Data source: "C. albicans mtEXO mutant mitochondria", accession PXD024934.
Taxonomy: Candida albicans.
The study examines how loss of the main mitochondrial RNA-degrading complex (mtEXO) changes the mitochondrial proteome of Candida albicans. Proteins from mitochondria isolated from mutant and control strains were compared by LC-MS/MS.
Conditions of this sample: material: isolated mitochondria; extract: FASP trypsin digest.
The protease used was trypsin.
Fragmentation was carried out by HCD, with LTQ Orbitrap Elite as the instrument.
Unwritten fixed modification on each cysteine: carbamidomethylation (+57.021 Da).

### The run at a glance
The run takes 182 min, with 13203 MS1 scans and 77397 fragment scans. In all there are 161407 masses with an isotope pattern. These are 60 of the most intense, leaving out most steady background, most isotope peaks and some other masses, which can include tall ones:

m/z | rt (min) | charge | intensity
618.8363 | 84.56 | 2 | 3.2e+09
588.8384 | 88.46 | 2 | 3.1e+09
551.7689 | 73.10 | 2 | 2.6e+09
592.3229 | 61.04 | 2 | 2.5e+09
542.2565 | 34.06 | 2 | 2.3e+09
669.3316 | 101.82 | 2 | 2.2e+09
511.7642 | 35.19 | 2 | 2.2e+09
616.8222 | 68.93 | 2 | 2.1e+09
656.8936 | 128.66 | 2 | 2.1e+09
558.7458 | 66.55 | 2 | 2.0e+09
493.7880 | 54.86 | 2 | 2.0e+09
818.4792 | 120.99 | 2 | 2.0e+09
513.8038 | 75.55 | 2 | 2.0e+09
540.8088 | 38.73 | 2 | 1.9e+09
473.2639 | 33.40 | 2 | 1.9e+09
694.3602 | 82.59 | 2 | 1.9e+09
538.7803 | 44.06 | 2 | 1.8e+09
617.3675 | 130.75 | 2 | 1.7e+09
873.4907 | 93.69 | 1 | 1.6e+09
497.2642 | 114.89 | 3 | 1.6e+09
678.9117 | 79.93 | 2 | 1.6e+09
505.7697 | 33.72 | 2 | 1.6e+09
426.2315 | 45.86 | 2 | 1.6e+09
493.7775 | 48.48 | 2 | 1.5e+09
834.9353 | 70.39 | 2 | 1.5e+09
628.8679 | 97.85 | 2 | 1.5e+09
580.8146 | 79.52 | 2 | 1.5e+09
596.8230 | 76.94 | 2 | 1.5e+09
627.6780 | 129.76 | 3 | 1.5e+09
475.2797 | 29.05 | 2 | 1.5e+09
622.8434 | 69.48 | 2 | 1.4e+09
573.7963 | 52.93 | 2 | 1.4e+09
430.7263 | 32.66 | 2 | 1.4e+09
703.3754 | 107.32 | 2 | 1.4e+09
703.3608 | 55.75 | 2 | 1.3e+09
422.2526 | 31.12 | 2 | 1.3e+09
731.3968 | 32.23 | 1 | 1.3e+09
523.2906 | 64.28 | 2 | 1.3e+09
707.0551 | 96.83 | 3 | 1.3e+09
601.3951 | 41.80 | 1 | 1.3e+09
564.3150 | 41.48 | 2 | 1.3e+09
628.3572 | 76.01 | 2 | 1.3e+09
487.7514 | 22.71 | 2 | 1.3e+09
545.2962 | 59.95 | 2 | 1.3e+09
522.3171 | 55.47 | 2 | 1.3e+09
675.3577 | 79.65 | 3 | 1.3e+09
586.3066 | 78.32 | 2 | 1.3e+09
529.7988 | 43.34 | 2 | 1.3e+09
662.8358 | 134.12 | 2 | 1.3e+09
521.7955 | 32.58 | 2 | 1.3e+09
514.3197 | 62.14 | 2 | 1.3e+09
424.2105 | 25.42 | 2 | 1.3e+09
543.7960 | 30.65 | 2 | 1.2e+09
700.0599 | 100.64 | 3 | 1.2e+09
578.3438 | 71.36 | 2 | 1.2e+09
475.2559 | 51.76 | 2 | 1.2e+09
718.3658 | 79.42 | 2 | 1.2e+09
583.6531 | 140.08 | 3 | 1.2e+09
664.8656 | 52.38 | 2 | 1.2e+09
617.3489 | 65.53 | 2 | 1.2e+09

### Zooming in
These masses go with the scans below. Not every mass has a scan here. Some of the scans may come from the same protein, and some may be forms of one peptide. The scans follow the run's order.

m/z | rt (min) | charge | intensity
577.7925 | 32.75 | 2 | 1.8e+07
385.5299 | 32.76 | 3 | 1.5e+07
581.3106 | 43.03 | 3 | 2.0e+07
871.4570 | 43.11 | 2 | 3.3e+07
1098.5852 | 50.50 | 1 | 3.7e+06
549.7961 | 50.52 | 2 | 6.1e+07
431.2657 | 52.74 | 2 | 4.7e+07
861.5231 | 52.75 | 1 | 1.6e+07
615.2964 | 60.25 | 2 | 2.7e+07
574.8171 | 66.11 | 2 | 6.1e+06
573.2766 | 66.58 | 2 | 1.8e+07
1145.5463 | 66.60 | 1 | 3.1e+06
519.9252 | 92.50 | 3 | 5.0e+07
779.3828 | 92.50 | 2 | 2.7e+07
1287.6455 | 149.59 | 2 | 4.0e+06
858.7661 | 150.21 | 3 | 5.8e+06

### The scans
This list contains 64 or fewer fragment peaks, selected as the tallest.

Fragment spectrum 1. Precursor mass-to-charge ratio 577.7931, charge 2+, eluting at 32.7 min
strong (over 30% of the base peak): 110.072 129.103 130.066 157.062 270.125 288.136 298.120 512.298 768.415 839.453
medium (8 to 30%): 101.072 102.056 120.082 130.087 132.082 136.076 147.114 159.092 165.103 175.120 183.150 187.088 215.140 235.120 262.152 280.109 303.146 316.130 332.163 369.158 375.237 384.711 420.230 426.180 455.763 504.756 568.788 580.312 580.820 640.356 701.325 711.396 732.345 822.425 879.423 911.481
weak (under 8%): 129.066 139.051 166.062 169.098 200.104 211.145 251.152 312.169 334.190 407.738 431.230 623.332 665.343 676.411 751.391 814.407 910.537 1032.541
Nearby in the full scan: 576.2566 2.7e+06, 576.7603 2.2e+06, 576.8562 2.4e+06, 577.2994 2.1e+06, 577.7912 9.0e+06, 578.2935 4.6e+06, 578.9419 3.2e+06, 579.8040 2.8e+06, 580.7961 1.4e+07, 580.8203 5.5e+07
Peaks accounted for:
| m/z | ion |
|---|---|
| 175.120 | y1+ |
| 262.152 | y2+ |
| 375.237 | y3+ |
| 512.298 | y4+ |
| 640.356 | y5+ |
| 711.396 | y6+ |
| 768.415 | y7+ |
| 384.711 | y7++ |
| 839.453 | y8+ |
| 420.230 | y8++ |
| 316.130 | b2+ |
| 623.332 | y5-NH3+ |
| 312.169 | y5-NH3++ |
| 751.391 | y7-NH3+ |
| 822.425 | y8-NH3+ |
| 504.756 | y9-NH3++ |
| 298.120 | b2-H2O+ |
| 369.158 | b3-H2O+ |
| 426.180 | b4-H2O+ |
| 102.056 | a1+ |
| 288.136 | a2+ |
| 568.788 | precursor-H2O++ |
| 129.066 | int(AG) |
| 200.104 | int(AQ) |
| 251.152 | int(HL) |
| 101.072 | imm. Q |
| 110.072 | imm. H |
| 159.092 | imm. W |
Assignment: EWAGAQHLSR
Reliability: almost certain
Close rivals: none in contention

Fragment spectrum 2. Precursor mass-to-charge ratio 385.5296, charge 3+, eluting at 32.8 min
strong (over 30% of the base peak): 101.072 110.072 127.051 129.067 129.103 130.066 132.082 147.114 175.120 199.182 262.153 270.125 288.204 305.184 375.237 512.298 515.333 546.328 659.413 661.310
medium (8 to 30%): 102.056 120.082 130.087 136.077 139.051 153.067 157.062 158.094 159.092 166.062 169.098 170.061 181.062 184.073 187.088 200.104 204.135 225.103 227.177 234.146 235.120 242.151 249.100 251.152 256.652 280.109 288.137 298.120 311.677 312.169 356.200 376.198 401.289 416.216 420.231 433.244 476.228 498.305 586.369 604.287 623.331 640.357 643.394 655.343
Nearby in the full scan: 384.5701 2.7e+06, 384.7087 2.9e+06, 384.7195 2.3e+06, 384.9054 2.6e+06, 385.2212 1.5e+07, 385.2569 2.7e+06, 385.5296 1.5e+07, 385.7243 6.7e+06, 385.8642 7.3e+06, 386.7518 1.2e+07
Same neutral mass as scan 1, in a different charge state and at about the same time. Recurring here: that scan's y1+, y2+, y3+, y4+, y5+ and y8++.
Peaks accounted for:
| m/z | ion |
|---|---|
| 175.120 | y1+ |
| 262.153 | y2+ |
| 375.237 | y3+ |
| 512.298 | y4+ |
| 256.652 | y4++ |
| 640.357 | y5+ |
| 356.200 | y6++ |
| 420.231 | y8++ |
| 158.094 | y1-NH3+ |
| 623.331 | y5-NH3+ |
| 311.677 | y5-H2O++ |
| 312.169 | y5-NH3++ |
| 376.198 | y7-NH3++ |
| 298.120 | b2-H2O+ |
| 102.056 | a1+ |
| 288.137 | a2+ |
| 200.104 | int(AGA) |
| 101.072 | imm. Q |
| 110.072 | imm. H |
| 159.092 | imm. W |
Assignment: EWAGAQHLSR
Reliability: almost certain
Close rivals: none in contention

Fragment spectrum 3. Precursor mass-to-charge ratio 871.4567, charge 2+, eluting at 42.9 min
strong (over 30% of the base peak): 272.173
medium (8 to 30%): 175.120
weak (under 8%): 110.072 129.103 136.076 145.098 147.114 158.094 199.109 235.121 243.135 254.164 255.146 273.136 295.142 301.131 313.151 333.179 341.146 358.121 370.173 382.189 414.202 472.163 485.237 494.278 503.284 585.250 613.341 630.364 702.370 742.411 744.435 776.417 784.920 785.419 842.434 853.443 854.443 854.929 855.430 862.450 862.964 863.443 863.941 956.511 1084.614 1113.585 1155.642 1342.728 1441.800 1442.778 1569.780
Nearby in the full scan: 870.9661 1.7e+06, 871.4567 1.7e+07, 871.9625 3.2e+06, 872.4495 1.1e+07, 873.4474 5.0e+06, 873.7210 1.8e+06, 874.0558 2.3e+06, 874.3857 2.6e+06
Peaks accounted for:
| m/z | ion |
|---|---|
| 175.120 | y1+ |
| 630.364 | y6+ |
| 1113.585 | y10+ |
| 1342.728 | y12+ |
| 1441.800 | y13+ |
| 301.131 | b2+ |
| 158.094 | y1-NH3+ |
| 613.341 | y6-NH3+ |
| 382.189 | b3-H2O+ |
| 273.136 | a2+ |
| 862.450 | precursor-H2O++ |
| 110.072 | imm. H |
| 136.076 | imm. Y |
Assignment: HYVQTINQQPLASSR
Reliability: highly likely
Close rivals: none in contention

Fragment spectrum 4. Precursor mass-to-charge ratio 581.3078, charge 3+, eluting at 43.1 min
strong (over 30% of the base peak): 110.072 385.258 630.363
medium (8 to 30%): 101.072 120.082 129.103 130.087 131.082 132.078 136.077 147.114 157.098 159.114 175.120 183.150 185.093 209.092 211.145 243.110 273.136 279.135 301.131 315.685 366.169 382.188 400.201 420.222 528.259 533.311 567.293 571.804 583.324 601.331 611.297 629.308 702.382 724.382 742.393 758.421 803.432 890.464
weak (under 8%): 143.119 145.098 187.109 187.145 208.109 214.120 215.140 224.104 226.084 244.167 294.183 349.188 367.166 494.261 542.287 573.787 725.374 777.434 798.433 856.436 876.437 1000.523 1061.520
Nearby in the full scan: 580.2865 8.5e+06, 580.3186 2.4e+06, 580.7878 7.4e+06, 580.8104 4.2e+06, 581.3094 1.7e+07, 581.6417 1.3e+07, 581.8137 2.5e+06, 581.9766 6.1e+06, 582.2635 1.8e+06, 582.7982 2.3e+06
The same neutral mass as scan 3, at another charge and at about the same time. The peaks in common include that scan's b2+, y1+ and y6+.
Peaks accounted for:
| m/z | ion |
|---|---|
| 175.120 | y1+ |
| 349.188 | y3+ |
| 420.222 | y4+ |
| 533.311 | y5+ |
| 630.363 | y6+ |
| 315.685 | y6++ |
| 758.421 | y7+ |
| 1000.523 | y9+ |
| 301.131 | b2+ |
| 400.201 | b3+ |
| 528.259 | b4+ |
| 629.308 | b5+ |
| 742.393 | b6+ |
| 856.436 | b7+ |
| 382.188 | b3-H2O+ |
| 611.297 | b5-H2O+ |
| 724.382 | b6-H2O+ |
| 725.374 | b6-NH3+ |
| 273.136 | a2+ |
| 183.150 | int(PL-CO) |
| 187.145 | int(TI-CO) |
| 211.145 | int(PL) |
| 215.140 | int(TI) |
| 243.110 | int(NQ) |
| 101.072 | imm. Q |
| 110.072 | imm. H |
| 136.077 | imm. Y |
Assignment: HYVQTINQQPLASSR
Reliability: almost certain
Close rivals: none in contention
Likely co-fragmented peptide: DGPSTTTDPLR (2+), giving y3+ 385.258, y5+ 601.331, y6+ 702.382, y7+ 803.432, y8+ 890.464

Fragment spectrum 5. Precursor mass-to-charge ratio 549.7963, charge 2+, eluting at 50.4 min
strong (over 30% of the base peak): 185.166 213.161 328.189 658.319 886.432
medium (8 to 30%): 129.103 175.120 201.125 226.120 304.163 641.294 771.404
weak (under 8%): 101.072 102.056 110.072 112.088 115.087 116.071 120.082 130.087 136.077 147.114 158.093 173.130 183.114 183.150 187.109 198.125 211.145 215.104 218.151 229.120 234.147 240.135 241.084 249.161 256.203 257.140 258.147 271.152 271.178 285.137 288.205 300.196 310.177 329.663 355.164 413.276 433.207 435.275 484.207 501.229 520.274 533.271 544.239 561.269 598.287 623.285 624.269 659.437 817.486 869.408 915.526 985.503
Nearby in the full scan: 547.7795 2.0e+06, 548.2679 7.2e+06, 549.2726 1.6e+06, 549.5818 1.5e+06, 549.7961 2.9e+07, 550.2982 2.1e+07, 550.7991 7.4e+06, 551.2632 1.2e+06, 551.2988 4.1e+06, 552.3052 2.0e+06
Peaks accounted for:
| m/z | ion |
|---|---|
| 175.120 | y1+ |
| 304.163 | y2+ |
| 433.207 | y3+ |
| 561.269 | y4+ |
| 658.319 | y5+ |
| 329.663 | y5++ |
| 771.404 | y6+ |
| 886.432 | y7+ |
| 985.503 | y8+ |
| 213.161 | b2+ |
| 328.189 | b3+ |
| 158.093 | y1-NH3+ |
| 544.239 | y4-NH3+ |
| 641.294 | y5-NH3+ |
| 869.408 | y7-NH3+ |
| 310.177 | b3-H2O+ |
| 185.166 | a2+ |
| 300.196 | a3+ |
| 183.150 | int(IP-CO) |
| 187.109 | int(VD-CO) |
| 198.125 | int(PQ-CO) |
| 201.125 | int(DI-CO) |
| 211.145 | int(IP) |
| 215.104 | int(VD) |
| 226.120 | int(PQ) |
| 229.120 | int(DI) |
| 355.164 | int(PQE) |
| 484.207 | int(PQEE) |
| 101.072 | imm. Q |
| 102.056 | imm. E |
| 112.088 | imm. R-NH3 |
Assignment: LVDIPQEER
Reliability: almost certain
Close rivals: none in contention

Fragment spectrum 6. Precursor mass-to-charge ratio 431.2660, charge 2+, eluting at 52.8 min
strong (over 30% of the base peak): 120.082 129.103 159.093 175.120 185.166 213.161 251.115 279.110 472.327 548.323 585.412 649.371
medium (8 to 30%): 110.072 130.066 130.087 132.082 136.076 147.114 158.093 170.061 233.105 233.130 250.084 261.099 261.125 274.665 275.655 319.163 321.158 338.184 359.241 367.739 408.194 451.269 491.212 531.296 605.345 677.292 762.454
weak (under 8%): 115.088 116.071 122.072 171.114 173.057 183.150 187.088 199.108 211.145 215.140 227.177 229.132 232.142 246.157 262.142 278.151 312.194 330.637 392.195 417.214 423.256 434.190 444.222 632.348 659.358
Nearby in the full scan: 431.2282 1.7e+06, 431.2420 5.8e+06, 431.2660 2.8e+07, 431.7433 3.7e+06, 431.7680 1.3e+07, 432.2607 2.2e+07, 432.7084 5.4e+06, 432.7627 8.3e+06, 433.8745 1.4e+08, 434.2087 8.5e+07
Peaks accounted for:
| m/z | ion |
|---|---|
| 175.120 | y1+ |
| 338.184 | y2+ |
| 451.269 | y3+ |
| 548.323 | y4+ |
| 274.665 | y4++ |
| 649.371 | y5+ |
| 762.454 | y6+ |
| 213.161 | b2+ |
| 158.093 | y1-NH3+ |
| 321.158 | y2-NH3+ |
| 531.296 | y4-NH3+ |
| 632.348 | y5-NH3+ |
| 185.166 | a2+ |
| 312.194 | int(ITP) |
| 136.076 | imm. Y |
Assignment: VITPLYR
Reliability: almost certain
Close rivals: none in contention

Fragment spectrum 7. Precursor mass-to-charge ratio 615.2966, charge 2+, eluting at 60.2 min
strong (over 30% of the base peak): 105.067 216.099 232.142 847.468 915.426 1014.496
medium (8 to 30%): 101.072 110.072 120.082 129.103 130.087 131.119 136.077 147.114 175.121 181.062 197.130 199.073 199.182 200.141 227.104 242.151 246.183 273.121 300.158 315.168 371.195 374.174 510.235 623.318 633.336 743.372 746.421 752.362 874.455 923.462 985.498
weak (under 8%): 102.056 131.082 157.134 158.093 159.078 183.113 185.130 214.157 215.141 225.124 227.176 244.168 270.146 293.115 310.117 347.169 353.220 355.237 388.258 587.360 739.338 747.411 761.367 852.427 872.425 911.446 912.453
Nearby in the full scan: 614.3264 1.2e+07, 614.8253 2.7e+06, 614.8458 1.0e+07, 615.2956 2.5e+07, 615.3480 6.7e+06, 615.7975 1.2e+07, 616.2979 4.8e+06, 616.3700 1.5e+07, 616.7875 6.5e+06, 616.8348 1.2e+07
Peaks accounted for:
| m/z | ion |
|---|---|
| 175.121 | y1+ |
| 232.142 | y2+ |
| 347.169 | y3+ |
| 510.235 | y4+ |
| 623.318 | y5+ |
| 752.362 | y6+ |
| 915.426 | y7+ |
| 1014.496 | y8+ |
| 216.099 | b2+ |
| 315.168 | b3+ |
| 158.093 | y1-NH3+ |
| 199.073 | b2-NH3+ |
| 101.072 | imm. Q |
| 102.056 | imm. E |
| 136.077 | imm. Y |
Assignment: SQVYEIYDGR
Reliability: almost certain
Close rivals: none in contention

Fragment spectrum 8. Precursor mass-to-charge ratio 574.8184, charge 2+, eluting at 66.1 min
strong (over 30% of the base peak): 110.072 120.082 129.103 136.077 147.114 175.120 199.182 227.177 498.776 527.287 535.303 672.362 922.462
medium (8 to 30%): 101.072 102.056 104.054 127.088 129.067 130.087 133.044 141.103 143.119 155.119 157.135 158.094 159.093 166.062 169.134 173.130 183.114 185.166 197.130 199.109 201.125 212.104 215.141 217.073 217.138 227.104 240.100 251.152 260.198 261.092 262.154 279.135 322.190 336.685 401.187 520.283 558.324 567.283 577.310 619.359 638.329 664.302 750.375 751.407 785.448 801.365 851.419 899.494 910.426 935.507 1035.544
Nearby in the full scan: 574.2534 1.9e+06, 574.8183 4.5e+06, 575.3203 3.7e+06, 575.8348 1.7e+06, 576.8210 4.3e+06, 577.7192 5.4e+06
Peaks accounted for:
| m/z | ion |
|---|---|
| 147.114 | y1+ |
| 260.198 | y2+ |
| 520.283 | y4+ |
| 750.375 | y6+ |
| 851.419 | y7+ |
| 922.462 | y8+ |
| 1035.544 | y9+ |
| 227.177 | b2+ |
| 129.103 | y1-H2O+ |
| 130.087 | y1-NH3+ |
| 199.182 | a2+ |
| 102.056 | imm. E |
| 104.054 | imm. M |
Assignment: ILATTEMEIK
Reliability: almost certain
Close rivals: none in contention

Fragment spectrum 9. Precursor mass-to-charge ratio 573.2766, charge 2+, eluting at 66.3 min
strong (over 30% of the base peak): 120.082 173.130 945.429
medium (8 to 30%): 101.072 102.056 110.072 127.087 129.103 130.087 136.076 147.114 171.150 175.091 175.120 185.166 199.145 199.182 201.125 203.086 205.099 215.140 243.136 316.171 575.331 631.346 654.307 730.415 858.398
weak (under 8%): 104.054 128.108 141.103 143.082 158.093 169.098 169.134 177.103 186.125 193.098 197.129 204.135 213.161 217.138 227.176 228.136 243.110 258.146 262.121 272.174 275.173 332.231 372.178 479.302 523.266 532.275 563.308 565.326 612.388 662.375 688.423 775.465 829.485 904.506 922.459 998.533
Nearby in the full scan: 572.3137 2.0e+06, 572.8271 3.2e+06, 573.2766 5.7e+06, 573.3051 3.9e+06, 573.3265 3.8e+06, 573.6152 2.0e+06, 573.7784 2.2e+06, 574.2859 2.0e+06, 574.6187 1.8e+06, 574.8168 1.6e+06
Peaks accounted for:
| m/z | ion |
|---|---|
| 175.120 | y1+ |
| 523.266 | y4+ |
| 654.307 | y5+ |
| 858.398 | y7+ |
| 945.429 | y8+ |
| 201.125 | b2+ |
| 158.093 | y1-NH3+ |
| 173.130 | a2+ |
| 104.054 | imm. M |
| 120.082 | imm. F |
| 136.076 | imm. Y |
Assignment: TVSGFMNYAR
Reliability: almost certain
Close rivals: none in contention
Likely co-fragmented peptide: AMLVVVEQAGK (2+), giving y1+ 147.114, b2+ 203.086, y2+ 204.135, y3+ 275.173, b3+ 316.171, y5+ 532.275, y6+ 631.346, y7+ 730.415, y8+ 829.485

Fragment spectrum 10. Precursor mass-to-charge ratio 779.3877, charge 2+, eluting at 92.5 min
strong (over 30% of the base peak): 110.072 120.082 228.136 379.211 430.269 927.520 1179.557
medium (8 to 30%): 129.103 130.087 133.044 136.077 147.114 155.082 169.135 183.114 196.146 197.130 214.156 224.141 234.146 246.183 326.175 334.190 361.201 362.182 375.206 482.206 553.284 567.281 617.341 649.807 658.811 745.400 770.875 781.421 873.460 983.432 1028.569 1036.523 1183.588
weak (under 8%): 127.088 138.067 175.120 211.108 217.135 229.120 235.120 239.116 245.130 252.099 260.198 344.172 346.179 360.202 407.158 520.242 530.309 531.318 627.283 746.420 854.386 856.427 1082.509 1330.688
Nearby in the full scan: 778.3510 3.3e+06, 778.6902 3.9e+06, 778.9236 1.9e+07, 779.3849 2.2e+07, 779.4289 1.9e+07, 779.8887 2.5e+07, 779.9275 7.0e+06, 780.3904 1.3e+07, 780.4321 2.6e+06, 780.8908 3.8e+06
Peaks accounted for:
| m/z | ion |
|---|---|
| 147.114 | y1+ |
| 246.183 | y2+ |
| 553.284 | y4+ |
| 854.386 | y6+ |
| 983.432 | y7+ |
| 1082.509 | y8+ |
| 1179.557 | y9+ |
| 658.811 | y10++ |
| 379.211 | b3+ |
| 129.103 | y1-H2O+ |
| 130.087 | y1-NH3+ |
| 649.807 | y10-H2O++ |
| 224.141 | b2-H2O+ |
| 361.201 | b3-H2O+ |
| 362.182 | b3-NH3+ |
| 214.156 | a2+ |
| 770.875 | precursor-NH3++ |
| 169.135 | int(PV-CO) |
| 197.130 | int(PV) |
| 211.108 | int(VE-H2O) |
| 229.120 | int(VE) |
| 235.120 | int(HP) |
| 326.175 | int(PVE) |
| 334.190 | int(HPV) |
| 627.283 | int(PVEWD) |
| 110.072 | imm. H |
| 120.082 | imm. F |
| 133.044 | imm. C(cam) |
Assignment: QLHPVEWDCFVK
Reliability: almost certain
Close rivals: none in contention
Likely co-fragmented peptide: LNFFYQQSAVNAR (2+), giving y1+ 175.120, b2+ 228.136, y3+ 360.202, b3+ 375.206, y5+ 530.309, y6+ 617.341, y7+ 745.400, y8+ 873.460, y9+ 1036.523, y10+ 1183.588

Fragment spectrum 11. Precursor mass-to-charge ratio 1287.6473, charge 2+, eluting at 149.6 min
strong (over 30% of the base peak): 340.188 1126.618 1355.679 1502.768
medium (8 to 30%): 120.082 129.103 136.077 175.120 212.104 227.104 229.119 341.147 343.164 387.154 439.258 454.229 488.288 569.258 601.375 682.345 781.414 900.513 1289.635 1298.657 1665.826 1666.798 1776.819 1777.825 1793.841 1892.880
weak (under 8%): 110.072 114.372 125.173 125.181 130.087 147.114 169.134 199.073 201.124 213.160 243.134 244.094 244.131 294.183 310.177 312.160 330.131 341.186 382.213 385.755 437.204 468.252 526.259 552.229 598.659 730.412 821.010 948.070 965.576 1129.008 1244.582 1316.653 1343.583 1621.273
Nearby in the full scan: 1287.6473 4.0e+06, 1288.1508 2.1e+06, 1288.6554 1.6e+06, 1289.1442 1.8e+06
Peaks accounted for:
| m/z | ion |
|---|---|
| 175.120 | y1+ |
| 488.288 | y4+ |
| 601.375 | y5+ |
| 730.412 | y6+ |
| 900.513 | y8+ |
| 1126.618 | y10+ |
| 1298.657 | y12+ |
| 1355.679 | y13+ |
| 1502.768 | y14+ |
| 1665.826 | y15+ |
| 229.119 | b2+ |
| 343.164 | b3+ |
| 569.258 | b5+ |
| 682.345 | b6+ |
| 781.414 | b7+ |
| 552.229 | b5-NH3+ |
| 201.124 | a2+ |
| 212.104 | int(NP) |
| 213.160 | int(LV) |
| 227.104 | int(PE) |
| 243.134 | int(EL) |
| 244.094 | int(EN) |
| 340.188 | int(PEL) |
| 341.147 | int(ENP) |
| 439.258 | int(PELV) |
| 454.229 | int(NPEL) |
| 120.082 | imm. F |
| 136.077 | imm. Y |
Assignment: VENPELVQYFGGDPEGLELALER
Reliability: almost certain
Close rivals: none in contention

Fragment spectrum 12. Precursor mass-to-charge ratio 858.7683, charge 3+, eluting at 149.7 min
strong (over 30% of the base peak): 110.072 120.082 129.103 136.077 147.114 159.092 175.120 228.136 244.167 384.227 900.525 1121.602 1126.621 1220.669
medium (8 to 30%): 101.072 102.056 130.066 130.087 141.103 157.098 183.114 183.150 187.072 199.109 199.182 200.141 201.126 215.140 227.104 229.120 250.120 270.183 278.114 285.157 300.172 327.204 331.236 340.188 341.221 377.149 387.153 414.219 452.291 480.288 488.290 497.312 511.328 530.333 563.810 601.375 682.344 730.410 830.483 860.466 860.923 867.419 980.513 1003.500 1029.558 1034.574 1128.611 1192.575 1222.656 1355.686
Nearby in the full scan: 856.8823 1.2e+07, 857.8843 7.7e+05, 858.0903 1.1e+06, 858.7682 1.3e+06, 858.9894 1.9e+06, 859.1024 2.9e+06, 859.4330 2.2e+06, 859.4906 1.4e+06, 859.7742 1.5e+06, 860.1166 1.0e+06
The same neutral mass as scan 11, at another charge and at about the same time. Shared peaks include that scan's b6+, y1+, y4+, y5+, y6+, y8+, y10+ and y13+.
Peaks accounted for:
| m/z | ion |
|---|---|
| 175.120 | y1+ |
| 488.290 | y4+ |
| 601.375 | y5+ |
| 730.410 | y6+ |
| 900.525 | y8+ |
| 1029.558 | y9+ |
| 1126.621 | y10+ |
| 563.810 | y10++ |
| 1355.686 | y13+ |
| 1003.500 | y18++ |
| 229.120 | b2+ |
| 682.344 | b6+ |
| 201.126 | a2+ |
| 340.188 | int(PEL) |
| 341.221 | int(LVQ) |
| 377.149 | int(FGGD) |
| 101.072 | imm. Q |
| 102.056 | imm. E |
| 120.082 | imm. F |
| 136.077 | imm. Y |
Assignment: VENPELVQYFGGDPEGLELALER
Reliability: almost certain
Close rivals: none in contention
Likely co-fragmented peptide: GVINIVSGFGATAGAAIAK (2+), giving y1+ 147.114, b2+ 157.098, b3+ 270.183, y3+ 331.236, b4+ 384.227, b5+ 497.312, y6+ 530.333, y12+ 1034.574, y13+ 1121.602, y14+ 1220.669

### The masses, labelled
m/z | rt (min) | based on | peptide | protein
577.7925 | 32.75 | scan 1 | EWAGAQHLSR | GSC1
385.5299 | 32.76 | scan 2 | EWAGAQHLSR | GSC1
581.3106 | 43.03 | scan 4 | HYVQTINQQPLASSR | GSC1
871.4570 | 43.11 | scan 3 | HYVQTINQQPLASSR | GSC1
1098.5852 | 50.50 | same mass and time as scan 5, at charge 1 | LVDIPQEER | GSC1
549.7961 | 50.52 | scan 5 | LVDIPQEER | GSC1
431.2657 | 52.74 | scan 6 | VITPLYR | GSC1
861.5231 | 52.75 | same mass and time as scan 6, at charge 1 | VITPLYR | GSC1
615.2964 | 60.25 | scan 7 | SQVYEIYDGR | GSC1
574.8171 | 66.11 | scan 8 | ILATTEMEIK | GSC1
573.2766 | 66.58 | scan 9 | TVSGFMNYAR | GSC1
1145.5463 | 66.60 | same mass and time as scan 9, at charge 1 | TVSGFMNYAR | GSC1
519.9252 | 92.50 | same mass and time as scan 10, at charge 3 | QLHPVEWDCFVK | GSC1
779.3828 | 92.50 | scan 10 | QLHPVEWDCFVK | GSC1
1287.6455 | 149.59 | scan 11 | VENPELVQYFGGDPEGLELALER | GSC1
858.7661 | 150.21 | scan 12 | VENPELVQYFGGDPEGLELALER | GSC1

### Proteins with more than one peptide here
- Scans 1, 2, 3, 4, 5, 6, 7, 8, 9, 10, 11 and 12: 9 peptides of 1,3-beta-glucan synthase (GSC1, A0A1D8PCT0). These scans cover residues 359-365, 369-378, 416-424, 480-494, 523-532, 736-745, 880-891, 956-965 and 973-995 of its 1897 residues.